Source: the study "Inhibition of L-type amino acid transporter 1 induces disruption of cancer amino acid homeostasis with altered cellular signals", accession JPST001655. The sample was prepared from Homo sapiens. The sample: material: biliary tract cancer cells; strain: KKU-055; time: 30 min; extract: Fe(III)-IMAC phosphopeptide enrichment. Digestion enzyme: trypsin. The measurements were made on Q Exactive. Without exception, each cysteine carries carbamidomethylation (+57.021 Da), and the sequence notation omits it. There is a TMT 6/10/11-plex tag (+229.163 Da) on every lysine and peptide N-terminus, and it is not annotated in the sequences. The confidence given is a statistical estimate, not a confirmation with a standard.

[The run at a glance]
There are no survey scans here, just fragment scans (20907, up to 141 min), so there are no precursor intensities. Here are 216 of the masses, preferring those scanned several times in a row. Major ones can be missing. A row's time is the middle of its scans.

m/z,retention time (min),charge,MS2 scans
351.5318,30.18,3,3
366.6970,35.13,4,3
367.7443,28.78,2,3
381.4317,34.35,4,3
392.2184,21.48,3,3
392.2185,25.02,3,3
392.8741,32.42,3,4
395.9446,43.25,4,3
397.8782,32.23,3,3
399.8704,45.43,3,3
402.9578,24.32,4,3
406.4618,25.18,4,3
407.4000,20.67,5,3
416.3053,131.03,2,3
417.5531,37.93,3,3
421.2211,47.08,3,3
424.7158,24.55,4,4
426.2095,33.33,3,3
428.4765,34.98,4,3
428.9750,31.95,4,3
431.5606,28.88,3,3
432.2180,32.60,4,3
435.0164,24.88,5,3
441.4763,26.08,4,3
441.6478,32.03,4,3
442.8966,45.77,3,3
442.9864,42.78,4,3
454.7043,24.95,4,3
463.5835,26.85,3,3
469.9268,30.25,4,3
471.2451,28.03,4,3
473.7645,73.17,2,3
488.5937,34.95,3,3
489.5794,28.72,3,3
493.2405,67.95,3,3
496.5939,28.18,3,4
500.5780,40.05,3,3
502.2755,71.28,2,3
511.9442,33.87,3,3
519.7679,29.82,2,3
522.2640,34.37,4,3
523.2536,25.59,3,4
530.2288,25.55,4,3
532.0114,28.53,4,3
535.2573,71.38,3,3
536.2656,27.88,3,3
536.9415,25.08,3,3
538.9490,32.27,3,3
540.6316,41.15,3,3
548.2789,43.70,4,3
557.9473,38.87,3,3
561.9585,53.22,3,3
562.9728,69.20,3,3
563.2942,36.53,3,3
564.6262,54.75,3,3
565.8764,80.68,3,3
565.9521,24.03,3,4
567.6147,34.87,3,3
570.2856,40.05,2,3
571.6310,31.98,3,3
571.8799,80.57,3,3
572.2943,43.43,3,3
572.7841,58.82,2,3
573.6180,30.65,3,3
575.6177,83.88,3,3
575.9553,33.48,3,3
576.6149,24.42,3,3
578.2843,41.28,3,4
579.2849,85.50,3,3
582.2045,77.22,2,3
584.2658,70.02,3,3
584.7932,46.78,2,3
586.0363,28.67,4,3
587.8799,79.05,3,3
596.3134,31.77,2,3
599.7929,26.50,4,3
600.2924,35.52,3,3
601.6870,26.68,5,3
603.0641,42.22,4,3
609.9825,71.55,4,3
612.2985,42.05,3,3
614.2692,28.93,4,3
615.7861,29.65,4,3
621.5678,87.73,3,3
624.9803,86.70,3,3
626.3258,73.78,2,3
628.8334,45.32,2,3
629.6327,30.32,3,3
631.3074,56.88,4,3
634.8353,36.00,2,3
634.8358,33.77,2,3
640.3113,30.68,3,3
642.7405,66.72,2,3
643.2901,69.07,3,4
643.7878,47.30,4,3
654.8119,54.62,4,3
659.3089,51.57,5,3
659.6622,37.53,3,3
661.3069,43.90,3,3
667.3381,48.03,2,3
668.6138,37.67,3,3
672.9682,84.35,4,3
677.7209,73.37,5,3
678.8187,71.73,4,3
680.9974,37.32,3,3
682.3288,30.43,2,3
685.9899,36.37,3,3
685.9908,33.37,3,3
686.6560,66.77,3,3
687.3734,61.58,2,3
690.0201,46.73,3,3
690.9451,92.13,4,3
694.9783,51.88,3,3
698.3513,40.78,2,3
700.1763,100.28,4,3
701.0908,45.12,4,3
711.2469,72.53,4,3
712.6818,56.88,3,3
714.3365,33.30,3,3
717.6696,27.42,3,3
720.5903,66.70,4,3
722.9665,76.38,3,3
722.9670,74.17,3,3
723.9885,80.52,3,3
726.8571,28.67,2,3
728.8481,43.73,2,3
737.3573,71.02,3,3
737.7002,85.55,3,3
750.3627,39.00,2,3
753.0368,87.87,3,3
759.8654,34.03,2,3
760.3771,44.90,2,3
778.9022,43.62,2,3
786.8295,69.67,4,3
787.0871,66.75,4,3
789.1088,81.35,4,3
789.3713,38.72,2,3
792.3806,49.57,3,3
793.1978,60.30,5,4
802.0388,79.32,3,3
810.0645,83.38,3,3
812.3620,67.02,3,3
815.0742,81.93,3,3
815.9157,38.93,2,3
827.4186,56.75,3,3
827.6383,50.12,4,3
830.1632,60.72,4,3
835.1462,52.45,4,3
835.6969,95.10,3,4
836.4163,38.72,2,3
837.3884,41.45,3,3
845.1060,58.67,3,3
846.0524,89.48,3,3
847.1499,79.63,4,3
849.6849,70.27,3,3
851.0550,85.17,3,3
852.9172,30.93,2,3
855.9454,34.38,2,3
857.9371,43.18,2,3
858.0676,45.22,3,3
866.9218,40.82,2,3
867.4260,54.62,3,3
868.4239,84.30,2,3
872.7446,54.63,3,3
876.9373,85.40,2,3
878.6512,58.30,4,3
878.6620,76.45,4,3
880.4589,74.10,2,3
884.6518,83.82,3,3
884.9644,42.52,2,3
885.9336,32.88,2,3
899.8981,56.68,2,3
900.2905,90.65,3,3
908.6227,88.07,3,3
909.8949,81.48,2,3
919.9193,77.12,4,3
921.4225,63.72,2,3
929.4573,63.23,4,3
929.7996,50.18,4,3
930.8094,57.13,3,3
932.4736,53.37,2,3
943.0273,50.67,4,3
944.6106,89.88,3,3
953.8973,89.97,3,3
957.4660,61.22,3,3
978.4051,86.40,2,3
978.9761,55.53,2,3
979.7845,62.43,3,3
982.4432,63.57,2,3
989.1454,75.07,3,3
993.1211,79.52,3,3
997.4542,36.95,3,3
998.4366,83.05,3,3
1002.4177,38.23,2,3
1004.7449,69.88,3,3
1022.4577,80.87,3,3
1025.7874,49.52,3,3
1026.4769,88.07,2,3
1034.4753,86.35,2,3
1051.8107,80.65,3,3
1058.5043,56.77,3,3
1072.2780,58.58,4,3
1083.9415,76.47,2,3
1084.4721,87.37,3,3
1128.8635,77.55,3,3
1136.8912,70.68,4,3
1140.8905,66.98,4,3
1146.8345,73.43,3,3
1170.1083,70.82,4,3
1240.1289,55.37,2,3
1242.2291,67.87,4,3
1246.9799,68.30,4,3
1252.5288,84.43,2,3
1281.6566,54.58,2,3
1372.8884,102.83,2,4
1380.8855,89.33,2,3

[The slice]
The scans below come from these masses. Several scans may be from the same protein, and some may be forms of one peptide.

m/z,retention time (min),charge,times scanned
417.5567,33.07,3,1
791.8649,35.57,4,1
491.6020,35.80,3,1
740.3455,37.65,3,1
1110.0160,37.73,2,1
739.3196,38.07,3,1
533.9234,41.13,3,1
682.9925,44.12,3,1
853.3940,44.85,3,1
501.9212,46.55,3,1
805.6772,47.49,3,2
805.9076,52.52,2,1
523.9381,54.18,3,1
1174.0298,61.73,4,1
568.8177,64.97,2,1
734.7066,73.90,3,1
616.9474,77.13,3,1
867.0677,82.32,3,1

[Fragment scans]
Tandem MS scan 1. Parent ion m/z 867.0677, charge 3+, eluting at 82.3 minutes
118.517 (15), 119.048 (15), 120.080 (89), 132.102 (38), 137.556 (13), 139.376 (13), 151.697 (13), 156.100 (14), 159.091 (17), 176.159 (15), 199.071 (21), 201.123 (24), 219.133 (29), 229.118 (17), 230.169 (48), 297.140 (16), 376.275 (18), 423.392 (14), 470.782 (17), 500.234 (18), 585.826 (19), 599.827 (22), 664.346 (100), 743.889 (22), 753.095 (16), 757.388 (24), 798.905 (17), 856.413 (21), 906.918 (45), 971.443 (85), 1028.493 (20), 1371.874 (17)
Best candidate: SKHEEEEWT(+79.97)DDDLVESL
Probability: 0.99
Next best: nothing close
From: Cyclin-H (CCNH, P51946)
Labelled peaks:
664.346 → b(7)(2+)
971.443 → b(12)-H3PO4(2+)
230.169 → tag ion
132.102 → y(1)
219.133 → y(2)
757.388 → b(8)(2+)
201.123 → y(2)-H2O
599.827 → b(6)(2+)
856.413 → b(10)-H3PO4(2+)
229.118 → internal-DL
159.091 → imm W
798.905 → b(9)-H3PO4(2+)
470.782 → b(4)(2+)

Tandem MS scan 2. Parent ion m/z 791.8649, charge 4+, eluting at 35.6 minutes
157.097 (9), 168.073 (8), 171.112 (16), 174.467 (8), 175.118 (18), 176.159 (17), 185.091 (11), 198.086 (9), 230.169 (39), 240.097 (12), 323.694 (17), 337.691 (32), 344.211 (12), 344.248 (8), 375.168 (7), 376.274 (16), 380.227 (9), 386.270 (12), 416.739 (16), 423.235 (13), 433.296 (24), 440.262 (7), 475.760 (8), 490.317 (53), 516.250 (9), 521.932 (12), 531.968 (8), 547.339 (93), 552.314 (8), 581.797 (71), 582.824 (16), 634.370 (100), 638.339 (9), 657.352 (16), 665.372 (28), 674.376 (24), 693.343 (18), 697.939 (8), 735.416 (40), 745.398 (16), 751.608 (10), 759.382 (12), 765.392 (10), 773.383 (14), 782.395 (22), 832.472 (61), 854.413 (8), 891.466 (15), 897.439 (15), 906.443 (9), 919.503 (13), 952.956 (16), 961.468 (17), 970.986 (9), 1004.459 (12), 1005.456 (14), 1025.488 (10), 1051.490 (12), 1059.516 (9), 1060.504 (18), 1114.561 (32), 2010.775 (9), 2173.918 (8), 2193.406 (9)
Best candidate: RSSNPPARS(+79.97)QSSDTEQQS(+79.97)PTSGGGK
Probability: 0.35
Next best: RSSNPPARS(+79.97)QS(+79.97)SDTEQQSPTSGGGK, probability 0.15; RSSNPPARS(+79.97)QSS(+79.97)DTEQQSPTSGGGK, probability 0.15; RSSNPPARSQSSDT(+79.97)EQQS(+79.97)PTSGGGK, probability 0.05
Localization is not certain.
From: Eukaryotic translation initiation factor 4B (EIF4B, P23588), if the peptide is right
Labelled peaks (first sequence):
634.370 → y(5)
547.339 → y(4)
832.472 → y(7)
490.317 → y(3)
735.416 → y(6)
230.169 → tag ion
337.691 → b(4)(2+)
674.376 → b(4)
433.296 → y(2)
657.352 → b(4)-NH3
582.824 → b(9)-H3PO4(2+)
416.739 → y(7)(2+)
376.274 → y(1)
386.270 → b(1)
906.443 → b(15)-H3PO4(2+)

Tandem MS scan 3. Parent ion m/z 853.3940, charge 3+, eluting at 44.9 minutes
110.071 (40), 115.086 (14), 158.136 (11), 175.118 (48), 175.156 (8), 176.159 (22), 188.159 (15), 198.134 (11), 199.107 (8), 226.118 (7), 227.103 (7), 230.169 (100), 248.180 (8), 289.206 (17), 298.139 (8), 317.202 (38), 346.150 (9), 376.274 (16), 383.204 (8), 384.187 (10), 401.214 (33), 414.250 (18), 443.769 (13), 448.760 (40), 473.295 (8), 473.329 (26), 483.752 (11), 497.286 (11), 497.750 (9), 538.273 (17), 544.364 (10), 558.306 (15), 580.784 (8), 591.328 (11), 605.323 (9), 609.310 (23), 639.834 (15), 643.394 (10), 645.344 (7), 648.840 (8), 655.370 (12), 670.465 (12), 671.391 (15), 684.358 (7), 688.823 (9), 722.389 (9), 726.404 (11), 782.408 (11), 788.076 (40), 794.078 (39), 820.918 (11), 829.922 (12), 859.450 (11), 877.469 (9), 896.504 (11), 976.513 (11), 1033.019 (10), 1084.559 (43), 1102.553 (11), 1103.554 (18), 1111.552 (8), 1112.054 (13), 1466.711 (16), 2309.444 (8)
Best candidate: SPSGLRS(+79.97)PSES(+79.97)PQHIAHPER
Probability: 0.85
Next best: SPSGLRS(+79.97)PS(+79.97)ESPQHIAHPER, probability 0.10
Localization is not certain.
From: Zinc finger FYVE domain-containing protein 26 (ZFYVE26, Q68DK2)
Labelled peaks (first sequence):
230.169 → tag ion
175.118 → y(1)
1084.559 → y(9)
448.760 → b(7)-H3PO4(2+)
110.071 → imm H
317.202 → b(1)
401.214 → y(3)
609.310 → y(5)
414.250 → b(2)
289.206 → a(1)
538.273 → y(4)
1466.711 → y(13)-H3PO4
671.391 → b(5)
558.306 → b(4)
896.504 → b(7)-H3PO4
859.450 → y(7)
497.286 → b(8)-H3PO4(2+)
643.394 → a(5)
384.187 → y(3)-NH3
722.389 → y(6)
605.323 → b(10)-H3PO4(2+)
497.750 → b(7)(2+)
688.823 → b(11)-H3PO4(2+)
473.295 → a(3)
383.204 → y(3)-H2O
580.784 → b(9)-H2O(2+)
199.107 → internal-PE-CO
227.103 → internal-PE
684.358 → internal-PQHIAH
226.118 → internal-PQ

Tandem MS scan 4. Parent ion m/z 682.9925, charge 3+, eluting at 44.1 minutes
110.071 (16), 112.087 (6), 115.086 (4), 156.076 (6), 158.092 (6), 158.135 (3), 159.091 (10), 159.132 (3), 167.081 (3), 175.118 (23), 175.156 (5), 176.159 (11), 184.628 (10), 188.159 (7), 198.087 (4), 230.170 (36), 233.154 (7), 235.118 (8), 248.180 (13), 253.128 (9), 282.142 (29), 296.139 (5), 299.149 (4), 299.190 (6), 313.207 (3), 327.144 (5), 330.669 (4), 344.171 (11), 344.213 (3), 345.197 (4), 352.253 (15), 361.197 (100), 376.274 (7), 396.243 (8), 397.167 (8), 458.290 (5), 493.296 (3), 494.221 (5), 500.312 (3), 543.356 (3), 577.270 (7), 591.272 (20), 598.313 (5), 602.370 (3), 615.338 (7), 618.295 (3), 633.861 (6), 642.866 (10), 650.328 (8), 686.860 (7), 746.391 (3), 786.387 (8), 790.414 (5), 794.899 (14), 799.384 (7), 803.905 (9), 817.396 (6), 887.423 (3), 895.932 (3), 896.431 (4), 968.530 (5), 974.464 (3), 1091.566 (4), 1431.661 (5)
Best candidate: NRDS(+79.97)DKTDTDWR
Probability: 0.50
Next best: NRDSDKT(+79.97)DTDWR, probability 0.50
Localization is not certain.
From: Eukaryotic translation initiation factor 4B (EIF4B, P23588)
Labelled peaks (first sequence):
361.197 → y(2)
230.170 → tag ion
175.118 → y(1)
794.899 → b(10)-H3PO4(2+)
344.171 → y(2)-NH3
159.091 → imm W
650.328 → prec-H3PO4(3+)
615.338 → b(3)
686.860 → b(8)-H3PO4(2+)
577.270 → y(4)
799.384 → b(5)-H3PO4
112.087 → imm R-NH3
158.092 → y(1)-NH3
598.313 → b(3)-NH3
500.312 → b(2)
344.213 → b(1)

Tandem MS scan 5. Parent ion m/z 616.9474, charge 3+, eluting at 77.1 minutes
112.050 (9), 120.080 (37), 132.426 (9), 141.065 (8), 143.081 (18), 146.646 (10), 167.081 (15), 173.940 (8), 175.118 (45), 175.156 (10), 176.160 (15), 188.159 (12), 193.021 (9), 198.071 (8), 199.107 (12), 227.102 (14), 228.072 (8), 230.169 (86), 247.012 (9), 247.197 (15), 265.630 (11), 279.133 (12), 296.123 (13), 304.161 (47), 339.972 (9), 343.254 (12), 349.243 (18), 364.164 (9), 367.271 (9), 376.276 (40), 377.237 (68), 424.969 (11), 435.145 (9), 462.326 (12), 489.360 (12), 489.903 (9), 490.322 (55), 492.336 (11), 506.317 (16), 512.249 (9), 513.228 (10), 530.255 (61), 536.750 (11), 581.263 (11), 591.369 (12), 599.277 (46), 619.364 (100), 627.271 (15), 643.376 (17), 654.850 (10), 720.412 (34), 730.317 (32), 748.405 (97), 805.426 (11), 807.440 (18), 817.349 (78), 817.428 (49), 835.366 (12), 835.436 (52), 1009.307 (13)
Best candidate: FLEESVSMS(+79.97)PEER
Probability: 0.99
Next best: nothing close
From: Ubiquitin carboxyl-terminal hydrolase isozyme L3 (UCHL3, P15374)
Labelled peaks:
619.364 → b(3)
748.405 → b(4)
230.169 → tag ion
817.349 → y(7)-H3PO4
377.237 → b(1)
530.255 → y(4)
490.322 → b(2)
835.436 → b(5)
817.428 → b(5)-H2O
304.161 → y(2)
599.277 → y(5)-H3PO4
175.118 → y(1)
120.080 → imm F
720.412 → a(4)
730.317 → y(6)-H3PO4
349.243 → a(1)
807.440 → a(5)
227.102 → internal-PE
199.107 → internal-PE-CO
591.369 → a(3)
462.326 → a(2)
265.630 → y(4)(2+)
513.228 → y(4)-NH3
512.249 → y(4)-H2O

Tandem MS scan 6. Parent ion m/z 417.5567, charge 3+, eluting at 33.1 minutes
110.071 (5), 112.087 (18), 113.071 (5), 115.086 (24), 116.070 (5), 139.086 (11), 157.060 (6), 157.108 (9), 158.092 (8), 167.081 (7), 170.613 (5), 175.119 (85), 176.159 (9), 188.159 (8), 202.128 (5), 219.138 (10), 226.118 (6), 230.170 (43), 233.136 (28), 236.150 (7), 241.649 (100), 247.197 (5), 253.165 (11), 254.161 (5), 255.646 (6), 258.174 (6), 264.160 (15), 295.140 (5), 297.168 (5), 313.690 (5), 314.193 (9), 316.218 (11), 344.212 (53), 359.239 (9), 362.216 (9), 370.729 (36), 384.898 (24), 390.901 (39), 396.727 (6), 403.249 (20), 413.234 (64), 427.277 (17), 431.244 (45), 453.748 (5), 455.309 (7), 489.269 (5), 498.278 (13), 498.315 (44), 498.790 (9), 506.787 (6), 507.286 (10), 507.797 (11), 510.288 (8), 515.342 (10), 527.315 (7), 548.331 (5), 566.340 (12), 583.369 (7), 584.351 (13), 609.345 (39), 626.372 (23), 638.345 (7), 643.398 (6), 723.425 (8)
Best candidate: NS(+79.97)PQALRR
Probability: 0.99
Next best: nothing close
From: Serine/threonine-protein kinase TAO1 (TAOK1, Q7L7X3)
Labelled peaks:
175.119 → y(1)
413.234 → b(2)-H3PO4
344.212 → b(1)
498.315 → y(4)-NH3
230.170 → tag ion
370.729 → y(6)(2+)
384.898 → prec-H3PO4(3+)
626.372 → y(5)-NH3
112.087 → imm R-NH3
427.277 → y(3)-NH3
566.340 → internal-PQALR
316.218 → a(1)
515.342 → y(4)
314.193 → y(2)-NH3
362.216 → y(6)-NH3(2+)
157.108 → y(1)-H2O
158.092 → y(1)-NH3
723.425 → y(6)-NH3
510.288 → b(3)-H3PO4
638.345 → b(4)-H3PO4
226.118 → internal-PQ
643.398 → y(5)
258.174 → y(4)(2+)
313.690 → y(5)-NH3(2+)

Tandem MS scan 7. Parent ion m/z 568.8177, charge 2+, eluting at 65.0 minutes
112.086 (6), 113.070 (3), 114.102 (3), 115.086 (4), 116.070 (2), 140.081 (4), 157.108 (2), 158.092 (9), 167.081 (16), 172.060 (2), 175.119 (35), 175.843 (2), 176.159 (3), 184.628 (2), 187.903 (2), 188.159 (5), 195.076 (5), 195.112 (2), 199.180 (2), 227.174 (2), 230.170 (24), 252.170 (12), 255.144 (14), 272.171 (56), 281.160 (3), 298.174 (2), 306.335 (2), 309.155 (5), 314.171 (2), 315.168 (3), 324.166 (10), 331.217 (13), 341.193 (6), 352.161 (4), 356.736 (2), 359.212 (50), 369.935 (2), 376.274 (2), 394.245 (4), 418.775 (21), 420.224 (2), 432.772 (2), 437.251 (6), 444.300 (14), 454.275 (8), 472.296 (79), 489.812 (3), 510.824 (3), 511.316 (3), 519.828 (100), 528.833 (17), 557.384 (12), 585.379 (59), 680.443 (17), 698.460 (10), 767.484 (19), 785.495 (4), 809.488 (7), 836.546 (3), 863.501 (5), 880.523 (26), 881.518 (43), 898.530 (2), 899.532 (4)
Best candidate: ELILS(+79.97)PR
Probability: 0.99
Next best: nothing close
From: Stathmin (STMN1, P16949)
Labelled peaks:
519.828 → prec-H3PO4(2+)
472.296 → b(2)
585.379 → b(3)
272.171 → y(2)
359.212 → b(1)
175.119 → y(1)
230.170 → tag ion
767.484 → b(5)-H3PO4
255.144 → y(2)-NH3
444.300 → a(2)
331.217 → a(1)
557.384 → a(3)
698.460 → b(4)
324.166 → y(5)-H2O(2+)
158.092 → y(1)-NH3
454.275 → y(4)-H3PO4
112.086 → imm R-NH3
341.193 → y(3)-H3PO4
199.180 → internal-LI-CO
157.108 → y(1)-H2O
227.174 → internal-LI

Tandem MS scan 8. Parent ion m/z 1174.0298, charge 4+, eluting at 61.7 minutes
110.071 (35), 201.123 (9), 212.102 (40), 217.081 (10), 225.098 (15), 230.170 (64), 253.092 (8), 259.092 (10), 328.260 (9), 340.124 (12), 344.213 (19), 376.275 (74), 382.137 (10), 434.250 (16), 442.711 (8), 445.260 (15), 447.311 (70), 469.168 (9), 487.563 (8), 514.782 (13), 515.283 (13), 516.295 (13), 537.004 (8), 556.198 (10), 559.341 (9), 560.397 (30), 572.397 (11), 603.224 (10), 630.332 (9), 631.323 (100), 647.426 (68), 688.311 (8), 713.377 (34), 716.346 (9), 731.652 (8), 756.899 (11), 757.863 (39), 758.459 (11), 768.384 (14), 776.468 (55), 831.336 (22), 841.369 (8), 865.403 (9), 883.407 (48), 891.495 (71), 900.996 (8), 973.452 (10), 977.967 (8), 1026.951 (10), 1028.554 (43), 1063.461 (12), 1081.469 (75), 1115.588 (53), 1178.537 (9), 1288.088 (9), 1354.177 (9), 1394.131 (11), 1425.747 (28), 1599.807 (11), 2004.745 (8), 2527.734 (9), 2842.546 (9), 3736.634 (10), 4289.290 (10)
Best candidate: NTADHDES(+79.97)PPRT(+79.97)PTGNAPSSESDIDISSPNVSHDESIAK
Probability: 0.60
Next best: NTADHDES(+79.97)PPRTPT(+79.97)GNAPSSESDIDISSPNVSHDESIAK, probability 0.20
Localization is not certain.
From: Histone acetyltransferase KAT7 (KAT7, O95251), if the peptide is right
Labelled peaks (first sequence):
631.323 → b(4)
1081.469 → b(8)-H3PO4
376.275 → y(1)
891.495 → y(6)
447.311 → y(2)
647.426 → y(4)
230.170 → tag ion
776.468 → y(5)
1115.588 → y(8)
883.407 → b(6)
1028.554 → y(7)
212.102 → internal-PN
110.071 → imm H
713.377 → y(11)(2+)
560.397 → y(3)
1425.747 → y(11)
344.213 → b(1)
445.260 → b(2)
225.098 → internal-SH
768.384 → b(5)
516.295 → b(3)
515.283 → y(7)(2+)+i
514.782 → y(7)(2+)
340.124 → internal-SHD
758.459 → y(5)-H2O
756.899 → y(12)(2+)
1599.807 → y(13)
382.137 → internal-HDE
603.224 → internal-PSSESD
1026.951 → b(17)-H3PO4(2+)
217.081 → internal-SE
469.168 → internal-SHDE
716.346 → b(11)-H3PO4(2+)
865.403 → b(6)-H2O
201.123 → internal-IS
253.092 → internal-DH

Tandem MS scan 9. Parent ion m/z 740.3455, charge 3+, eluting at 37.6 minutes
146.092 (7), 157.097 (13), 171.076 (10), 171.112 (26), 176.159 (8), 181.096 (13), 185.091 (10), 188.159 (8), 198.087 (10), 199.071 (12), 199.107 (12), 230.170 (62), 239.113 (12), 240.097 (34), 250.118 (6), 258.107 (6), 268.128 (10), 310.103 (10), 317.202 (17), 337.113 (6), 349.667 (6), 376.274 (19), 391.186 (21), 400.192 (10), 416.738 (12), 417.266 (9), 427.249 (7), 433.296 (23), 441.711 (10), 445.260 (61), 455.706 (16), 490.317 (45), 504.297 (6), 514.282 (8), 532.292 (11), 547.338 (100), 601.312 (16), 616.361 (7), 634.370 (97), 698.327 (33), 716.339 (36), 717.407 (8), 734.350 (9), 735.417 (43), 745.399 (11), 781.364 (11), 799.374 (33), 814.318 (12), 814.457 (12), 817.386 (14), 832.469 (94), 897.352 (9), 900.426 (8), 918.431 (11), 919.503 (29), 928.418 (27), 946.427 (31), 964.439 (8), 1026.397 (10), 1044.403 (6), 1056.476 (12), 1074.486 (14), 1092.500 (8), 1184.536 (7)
Best candidate: SQSS(+79.97)DTEQQSPTSGGGK
Probability: 0.90
Next best: nothing close
From: Eukaryotic translation initiation factor 4B (EIF4B, P23588)
Labelled peaks:
547.338 → y(4)
634.370 → y(5)
832.469 → y(7)
230.170 → tag ion
445.260 → b(2)
490.317 → y(3)
735.417 → y(6)
716.339 → b(5)-H3PO4
240.097 → internal-EQ-H2O
946.427 → b(7)-H3PO4
919.503 → y(8)
171.112 → internal-PT-CO
433.296 → y(2)
376.274 → y(1)
317.202 → b(1)
601.312 → b(4)-H3PO4
1074.486 → b(8)-H3PO4
817.386 → b(6)-H3PO4
181.096 → internal-PT-H2O
157.097 → internal-SP-CO
199.107 → internal-PT
416.738 → y(7)(2+)
814.457 → y(7)-H2O
814.318 → b(5)
532.292 → b(3)
1026.397 → b(7)-H2O
185.091 → internal-SP
417.266 → a(2)
897.352 → b(6)-H2O
514.282 → b(3)-H2O
717.407 → y(6)-H2O
427.249 → b(2)-H2O
616.361 → y(5)-H2O
1044.403 → b(7)
258.107 → internal-EQ
504.297 → a(3)

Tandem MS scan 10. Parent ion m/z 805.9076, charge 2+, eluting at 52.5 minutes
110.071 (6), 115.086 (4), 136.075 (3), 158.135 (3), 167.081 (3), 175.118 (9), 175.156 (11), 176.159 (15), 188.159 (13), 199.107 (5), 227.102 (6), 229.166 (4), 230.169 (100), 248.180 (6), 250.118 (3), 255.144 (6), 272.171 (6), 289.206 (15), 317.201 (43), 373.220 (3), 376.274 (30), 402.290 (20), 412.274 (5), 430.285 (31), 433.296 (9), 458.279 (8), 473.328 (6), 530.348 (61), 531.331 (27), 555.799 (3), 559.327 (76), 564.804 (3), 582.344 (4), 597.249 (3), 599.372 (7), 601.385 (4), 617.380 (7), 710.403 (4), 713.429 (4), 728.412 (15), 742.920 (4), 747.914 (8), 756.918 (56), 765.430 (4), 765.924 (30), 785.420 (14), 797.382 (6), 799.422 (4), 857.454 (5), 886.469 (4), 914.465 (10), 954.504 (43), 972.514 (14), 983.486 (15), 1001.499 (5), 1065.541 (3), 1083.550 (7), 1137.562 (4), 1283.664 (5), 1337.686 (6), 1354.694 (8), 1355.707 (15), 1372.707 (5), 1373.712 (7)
Best candidate: SLEPEES(+79.97)PGK
Probability: 0.99
Next best: nothing close
From: PHD finger protein 20 (PHF20, Q9BVI0)
Labelled peaks:
230.169 → tag ion
559.327 → b(3)
530.348 → y(3)
756.918 → prec-H3PO4(2+)
317.201 → b(1)
954.504 → y(7)-H3PO4
430.285 → b(2)
376.274 → y(1)
531.331 → a(3)
402.290 → a(2)
289.206 → a(1)
983.486 → b(7)-H3PO4
728.412 → y(5)-H3PO4
785.420 → b(5)
914.465 → b(6)
433.296 → y(2)
1083.550 → y(8)-H3PO4
599.372 → y(4)-H3PO4
227.102 → internal-EP
412.274 → b(2)-H2O
857.454 → y(6)-H3PO4
199.107 → internal-EP-CO
886.469 → a(6)
1137.562 → b(9)-H3PO4

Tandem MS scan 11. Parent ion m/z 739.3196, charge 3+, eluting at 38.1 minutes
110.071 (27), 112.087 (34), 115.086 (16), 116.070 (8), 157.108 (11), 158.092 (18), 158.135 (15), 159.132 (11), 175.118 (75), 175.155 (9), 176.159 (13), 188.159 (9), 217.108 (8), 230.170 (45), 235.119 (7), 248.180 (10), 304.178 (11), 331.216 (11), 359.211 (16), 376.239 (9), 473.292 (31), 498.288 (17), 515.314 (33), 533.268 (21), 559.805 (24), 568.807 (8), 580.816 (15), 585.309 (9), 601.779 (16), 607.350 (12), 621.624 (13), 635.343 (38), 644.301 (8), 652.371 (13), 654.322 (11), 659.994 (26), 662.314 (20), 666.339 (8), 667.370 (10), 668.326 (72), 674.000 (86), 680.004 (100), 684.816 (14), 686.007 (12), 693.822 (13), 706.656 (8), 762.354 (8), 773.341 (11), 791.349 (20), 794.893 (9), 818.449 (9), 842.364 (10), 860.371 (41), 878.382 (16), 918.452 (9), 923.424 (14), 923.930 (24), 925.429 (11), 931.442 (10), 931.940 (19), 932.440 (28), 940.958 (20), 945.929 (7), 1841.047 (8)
Best candidate: ERHPS(+79.97)WRS(+79.97)EETQER
Probability: 0.99
Next best: nothing close
From: Eukaryotic translation initiation factor 4B (EIF4B, P23588)
Labelled peaks:
175.118 → y(1)
230.170 → tag ion
860.371 → y(7)-H3PO4
635.343 → b(3)-NH3
112.087 → imm R-NH3
515.314 → b(2)
110.071 → imm H
533.268 → y(4)
662.314 → y(5)
791.349 → y(6)
158.092 → y(1)-NH3
498.288 → b(2)-NH3
601.779 → y(9)-H3PO4(2+)
359.211 → b(1)
580.816 → b(7)-H3PO4(2+)
652.371 → b(3)
773.341 → y(6)-H2O
157.108 → y(1)-H2O
331.216 → a(1)
818.449 → b(5)-H3PO4
644.301 → y(5)-H2O
706.656 → prec-H3PO4(3+)

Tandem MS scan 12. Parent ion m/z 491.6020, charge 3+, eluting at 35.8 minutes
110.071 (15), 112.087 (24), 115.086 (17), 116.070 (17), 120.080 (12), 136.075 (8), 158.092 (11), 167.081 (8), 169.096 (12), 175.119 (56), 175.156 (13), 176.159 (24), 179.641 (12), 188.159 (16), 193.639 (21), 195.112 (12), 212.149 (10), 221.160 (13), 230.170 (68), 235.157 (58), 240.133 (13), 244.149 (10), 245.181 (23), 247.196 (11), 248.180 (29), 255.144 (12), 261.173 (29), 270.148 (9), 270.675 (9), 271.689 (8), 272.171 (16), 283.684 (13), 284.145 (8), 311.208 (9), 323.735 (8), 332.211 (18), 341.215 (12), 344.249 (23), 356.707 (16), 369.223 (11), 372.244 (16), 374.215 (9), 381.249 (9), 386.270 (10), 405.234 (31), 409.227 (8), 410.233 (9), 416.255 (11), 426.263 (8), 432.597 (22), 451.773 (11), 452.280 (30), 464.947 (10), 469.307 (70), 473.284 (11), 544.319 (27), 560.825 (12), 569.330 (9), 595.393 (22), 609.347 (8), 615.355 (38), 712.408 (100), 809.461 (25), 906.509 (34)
Best candidate: RT(+79.97)PPPAAVAQR
Probability: 0.99
Next best: nothing close
From: Tight junction-associated protein 1 (TJAP1, Q5JTD0)
Labelled peaks:
712.408 → y(7)
469.307 → b(2)-H3PO4
230.170 → tag ion
235.157 → b(2)-H3PO4(2+)
175.119 → y(1)
615.355 → y(6)
906.509 → y(9)
405.234 → y(8)(2+)
544.319 → y(5)
809.461 → y(8)
112.087 → imm R-NH3
193.639 → b(1)(2+)
332.211 → b(4)-H3PO4(2+)
356.707 → y(7)(2+)
240.133 → internal-PAA
283.684 → b(3)-H3PO4(2+)
169.096 → internal-PA
195.112 → internal-PP
451.773 → b(7)-H3PO4(2+)
158.092 → y(1)-NH3
416.255 → b(6)-H3PO4(2+)
473.284 → y(4)
386.270 → b(1)
374.215 → y(3)
284.145 → b(2)(2+)

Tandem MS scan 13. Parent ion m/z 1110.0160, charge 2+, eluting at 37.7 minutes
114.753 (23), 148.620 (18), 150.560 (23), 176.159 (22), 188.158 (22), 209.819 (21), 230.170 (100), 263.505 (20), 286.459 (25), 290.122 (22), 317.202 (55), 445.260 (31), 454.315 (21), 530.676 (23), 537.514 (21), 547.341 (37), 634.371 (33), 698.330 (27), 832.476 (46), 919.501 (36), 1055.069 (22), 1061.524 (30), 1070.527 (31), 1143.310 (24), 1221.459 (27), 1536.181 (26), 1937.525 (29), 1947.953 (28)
Best candidate: SQSS(+79.97)DTEQQSPTSGGGK
Probability: 0.40
Next best: SQS(+79.97)SDTEQQSPTSGGGK, probability 0.30; SQSSDT(+79.97)EQQSPTSGGGK, probability 0.15
Localization is not certain.
From: Eukaryotic translation initiation factor 4B (EIF4B, P23588)
Labelled peaks (first sequence):
230.170 → tag ion
317.202 → b(1)
832.476 → y(7)
547.341 → y(4)
919.501 → y(8)
634.371 → y(5)
445.260 → b(2)

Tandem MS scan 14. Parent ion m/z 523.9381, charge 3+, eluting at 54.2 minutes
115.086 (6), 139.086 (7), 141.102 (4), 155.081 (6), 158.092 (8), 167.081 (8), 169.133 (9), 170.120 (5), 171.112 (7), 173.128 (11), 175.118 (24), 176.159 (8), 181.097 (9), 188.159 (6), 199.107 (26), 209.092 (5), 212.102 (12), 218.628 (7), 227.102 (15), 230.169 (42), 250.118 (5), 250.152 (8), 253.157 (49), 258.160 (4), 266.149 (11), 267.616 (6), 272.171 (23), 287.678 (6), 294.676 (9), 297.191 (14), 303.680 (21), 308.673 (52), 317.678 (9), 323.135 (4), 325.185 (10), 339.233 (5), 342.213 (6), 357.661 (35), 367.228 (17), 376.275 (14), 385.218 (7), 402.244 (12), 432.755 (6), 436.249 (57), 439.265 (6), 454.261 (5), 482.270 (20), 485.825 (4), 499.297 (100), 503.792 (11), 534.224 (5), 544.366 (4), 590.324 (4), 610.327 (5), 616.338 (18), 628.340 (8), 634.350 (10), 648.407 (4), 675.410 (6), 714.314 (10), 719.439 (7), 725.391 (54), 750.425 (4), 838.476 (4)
Best candidate: HS(+79.97)PTLPEPGGLR
Probability: 0.99
Next best: nothing close
From: RNA-binding protein MEX3D (MEX3D, Q86XN8)
Labelled peaks:
499.297 → y(5)
436.249 → b(2)-H3PO4
725.391 → y(7)
230.169 → tag ion
357.661 → b(4)-H2O(2+)
199.107 → internal-PT
175.118 → y(1)
482.270 → y(5)-NH3
367.228 → b(1)
227.102 → internal-PE
212.102 → internal-PGG
402.244 → y(4)
634.350 → b(4)-H3PO4
325.185 → internal-PGGL
714.314 → b(4)-H2O
317.678 → b(4)-H3PO4(2+)
181.097 → internal-PT-H2O
250.152 → y(5)(2+)
628.340 → y(6)
158.092 → y(1)-NH3
218.628 → b(2)-H3PO4(2+)
171.112 → internal-GL
385.218 → y(4)-NH3
155.081 → internal-PG
267.616 → b(2)(2+)
339.233 → a(1)
610.327 → y(6)-H2O
534.224 → b(2)
209.092 → internal-PE-H2O
838.476 → y(8)

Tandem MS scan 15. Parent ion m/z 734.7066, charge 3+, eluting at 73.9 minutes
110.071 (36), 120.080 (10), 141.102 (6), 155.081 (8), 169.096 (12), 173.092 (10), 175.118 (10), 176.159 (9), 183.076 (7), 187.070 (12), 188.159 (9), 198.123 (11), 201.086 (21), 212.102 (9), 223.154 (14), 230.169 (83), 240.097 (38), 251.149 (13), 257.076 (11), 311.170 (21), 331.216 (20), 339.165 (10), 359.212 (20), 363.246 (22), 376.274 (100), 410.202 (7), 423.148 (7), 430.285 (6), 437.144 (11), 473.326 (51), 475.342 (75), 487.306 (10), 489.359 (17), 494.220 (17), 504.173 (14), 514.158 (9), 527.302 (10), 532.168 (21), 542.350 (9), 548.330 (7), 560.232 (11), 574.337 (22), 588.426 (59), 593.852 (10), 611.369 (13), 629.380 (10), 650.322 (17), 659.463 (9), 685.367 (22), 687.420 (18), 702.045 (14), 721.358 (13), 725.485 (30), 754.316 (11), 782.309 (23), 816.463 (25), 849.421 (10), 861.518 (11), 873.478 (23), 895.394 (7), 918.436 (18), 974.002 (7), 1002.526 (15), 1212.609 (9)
Best candidate: EPAFEDITLES(+79.97)ERK
Probability: 0.75
Next best: EPAFEDIT(+79.97)LESERK, probability 0.15
Localization is not certain.
From: Pre-mRNA-processing factor 40 homolog A (PRPF40A, O75400)
Labelled peaks (first sequence):
376.274 → y(1)
230.169 → tag ion
359.212 → b(1)
331.216 → y(3)(2+)
918.436 → b(6)
702.045 → prec-H3PO4(3+)
120.080 → imm F
527.302 → b(3)
593.852 → y(8)-H3PO4(2+)

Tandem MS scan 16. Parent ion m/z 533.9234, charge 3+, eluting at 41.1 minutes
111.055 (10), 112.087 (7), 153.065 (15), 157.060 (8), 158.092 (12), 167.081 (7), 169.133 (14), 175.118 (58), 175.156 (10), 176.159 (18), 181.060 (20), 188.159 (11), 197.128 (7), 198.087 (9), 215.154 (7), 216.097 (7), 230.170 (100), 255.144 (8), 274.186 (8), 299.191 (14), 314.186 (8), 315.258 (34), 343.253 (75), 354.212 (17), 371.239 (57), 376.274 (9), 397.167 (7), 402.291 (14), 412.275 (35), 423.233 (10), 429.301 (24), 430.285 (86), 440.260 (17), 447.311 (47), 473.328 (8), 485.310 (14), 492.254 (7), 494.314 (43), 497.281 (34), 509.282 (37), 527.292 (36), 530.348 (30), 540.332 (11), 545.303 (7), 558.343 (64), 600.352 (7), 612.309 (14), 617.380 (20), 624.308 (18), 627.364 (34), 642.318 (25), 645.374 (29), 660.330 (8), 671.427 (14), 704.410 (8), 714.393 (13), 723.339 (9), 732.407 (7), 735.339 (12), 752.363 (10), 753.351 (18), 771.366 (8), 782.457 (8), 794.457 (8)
Best candidate: LSQSSQDSS(+79.97)PVR
Probability: 0.95
Next best: nothing close
From: Histone acetyltransferase KAT7 (KAT7, O95251)
Labelled peaks:
230.170 → tag ion
430.285 → b(2)
343.253 → b(1)
558.343 → b(3)
175.118 → y(1)
371.239 → y(3)
527.292 → y(5)-H3PO4
412.275 → b(2)-H2O
627.364 → b(4)-H2O
315.258 → a(1)
530.348 → a(3)
645.374 → b(4)
642.318 → y(6)-H3PO4
617.380 → a(4)
440.260 → y(4)-H3PO4
354.212 → y(3)-NH3
402.291 → a(2)
169.133 → internal-PV-CO
714.393 → b(5)-H2O
158.092 → y(1)-NH3
540.332 → b(3)-H2O
198.087 → internal-SQ-H2O
274.186 → y(2)
704.410 → a(5)
216.097 → internal-SQ
732.407 → b(5)
112.087 → imm R-NH3
197.128 → internal-PV

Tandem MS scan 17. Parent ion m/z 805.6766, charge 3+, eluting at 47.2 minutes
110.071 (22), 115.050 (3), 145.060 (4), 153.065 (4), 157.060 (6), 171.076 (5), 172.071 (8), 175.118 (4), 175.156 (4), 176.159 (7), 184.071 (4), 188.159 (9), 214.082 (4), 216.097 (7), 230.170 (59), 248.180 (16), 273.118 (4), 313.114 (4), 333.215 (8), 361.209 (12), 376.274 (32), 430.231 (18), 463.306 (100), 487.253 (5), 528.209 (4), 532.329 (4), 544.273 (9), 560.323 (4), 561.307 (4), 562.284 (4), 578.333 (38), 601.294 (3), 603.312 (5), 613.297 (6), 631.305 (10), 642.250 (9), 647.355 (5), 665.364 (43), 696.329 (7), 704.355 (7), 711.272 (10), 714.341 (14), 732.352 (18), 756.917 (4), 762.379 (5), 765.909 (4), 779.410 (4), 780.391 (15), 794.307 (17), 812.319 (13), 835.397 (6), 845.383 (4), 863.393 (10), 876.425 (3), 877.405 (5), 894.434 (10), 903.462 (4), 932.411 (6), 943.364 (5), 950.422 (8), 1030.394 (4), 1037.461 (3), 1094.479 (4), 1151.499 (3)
Best candidate: unidentified

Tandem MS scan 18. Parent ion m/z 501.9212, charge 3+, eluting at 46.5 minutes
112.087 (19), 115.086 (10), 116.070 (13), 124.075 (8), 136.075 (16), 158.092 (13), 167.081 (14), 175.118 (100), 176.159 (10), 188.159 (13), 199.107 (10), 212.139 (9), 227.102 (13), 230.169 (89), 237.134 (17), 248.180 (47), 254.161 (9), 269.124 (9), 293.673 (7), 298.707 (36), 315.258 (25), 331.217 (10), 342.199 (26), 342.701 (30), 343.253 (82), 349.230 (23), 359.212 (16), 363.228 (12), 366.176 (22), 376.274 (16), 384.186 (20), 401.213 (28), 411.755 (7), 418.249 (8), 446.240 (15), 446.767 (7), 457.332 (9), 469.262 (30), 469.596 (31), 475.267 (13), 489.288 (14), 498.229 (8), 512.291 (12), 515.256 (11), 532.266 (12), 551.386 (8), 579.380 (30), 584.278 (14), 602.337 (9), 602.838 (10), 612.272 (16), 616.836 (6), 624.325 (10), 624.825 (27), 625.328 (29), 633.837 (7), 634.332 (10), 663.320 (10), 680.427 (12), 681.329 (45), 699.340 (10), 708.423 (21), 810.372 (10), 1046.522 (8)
Best candidate: LPREPS(+79.97)NPER
Probability: 0.99
Next best: nothing close
From: Eukaryotic translation initiation factor 4B (EIF4B, P23588)
Labelled peaks:
175.118 → y(1)
230.169 → tag ion
343.253 → b(1)
681.329 → y(6)-H3PO4
298.707 → b(3)(2+)
469.596 → prec-H3PO4(3+)+i
579.380 → b(3)-NH3
469.262 → prec-H3PO4(3+)
401.213 → y(3)
315.258 → a(1)
708.423 → b(4)-NH3
384.186 → y(3)-NH3
112.087 → imm R-NH3
584.278 → y(5)-H3PO4
158.092 → y(1)-NH3
227.102 → internal-EP
532.266 → y(9)-H3PO4(2+)
363.228 → b(4)(2+)
515.256 → y(4)
810.372 → y(7)-H3PO4
199.107 → internal-EP-CO
254.161 → internal-PR
498.229 → y(4)-NH3
411.755 → b(5)(2+)

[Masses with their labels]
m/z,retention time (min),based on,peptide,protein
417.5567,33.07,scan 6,NS(+79.97)PQALRR,TAOK1
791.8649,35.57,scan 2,RSSNPPARS(+79.97)QSSDTEQQS(+79.97)PTSGGGK (only a guess),"EIF4B, if the peptide is right"
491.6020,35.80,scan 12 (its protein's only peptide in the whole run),RT(+79.97)PPPAAVAQR,TJAP1 (rests on one peptide)
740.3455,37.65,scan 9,SQSS(+79.97)DTEQQSPTSGGGK,EIF4B
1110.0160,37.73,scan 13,SQSS(+79.97)DTEQQSPTSGGGK (site uncertain),EIF4B
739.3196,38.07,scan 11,ERHPS(+79.97)WRS(+79.97)EETQER,EIF4B
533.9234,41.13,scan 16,LSQSSQDSS(+79.97)PVR,KAT7
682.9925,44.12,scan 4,NRDS(+79.97)DKTDTDWR (site uncertain),EIF4B
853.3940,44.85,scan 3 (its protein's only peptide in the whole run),SPSGLRS(+79.97)PSES(+79.97)PQHIAHPER (site uncertain),ZFYVE26 (rests on one peptide)
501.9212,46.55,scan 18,LPREPS(+79.97)NPER,EIF4B
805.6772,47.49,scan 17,no label,-
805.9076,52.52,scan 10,SLEPEES(+79.97)PGK,PHF20
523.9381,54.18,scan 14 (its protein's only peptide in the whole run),HS(+79.97)PTLPEPGGLR,MEX3D (rests on one peptide)
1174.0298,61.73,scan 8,NTADHDES(+79.97)PPRT(+79.97)PTGNAPSSESDIDISSPNVSHDESIAK (uncertain),"KAT7, if the peptide is right"
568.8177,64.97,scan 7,ELILS(+79.97)PR,STMN1
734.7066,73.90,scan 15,EPAFEDITLES(+79.97)ERK (site uncertain),PRPF40A
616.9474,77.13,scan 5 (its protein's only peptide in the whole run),FLEESVSMS(+79.97)PEER,UCHL3 (rests on one peptide)
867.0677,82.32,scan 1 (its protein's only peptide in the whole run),SKHEEEEWT(+79.97)DDDLVESL,CCNH (rests on one peptide)

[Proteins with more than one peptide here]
- Scans 4, 9, 11, 13 and 18: 4 peptides of Eukaryotic translation initiation factor 4B (EIF4B, P23588). These scans cover residues 126-135, 189-200, 402-415 and 495-511 of its 611 residues. Scan 2 may belong here too.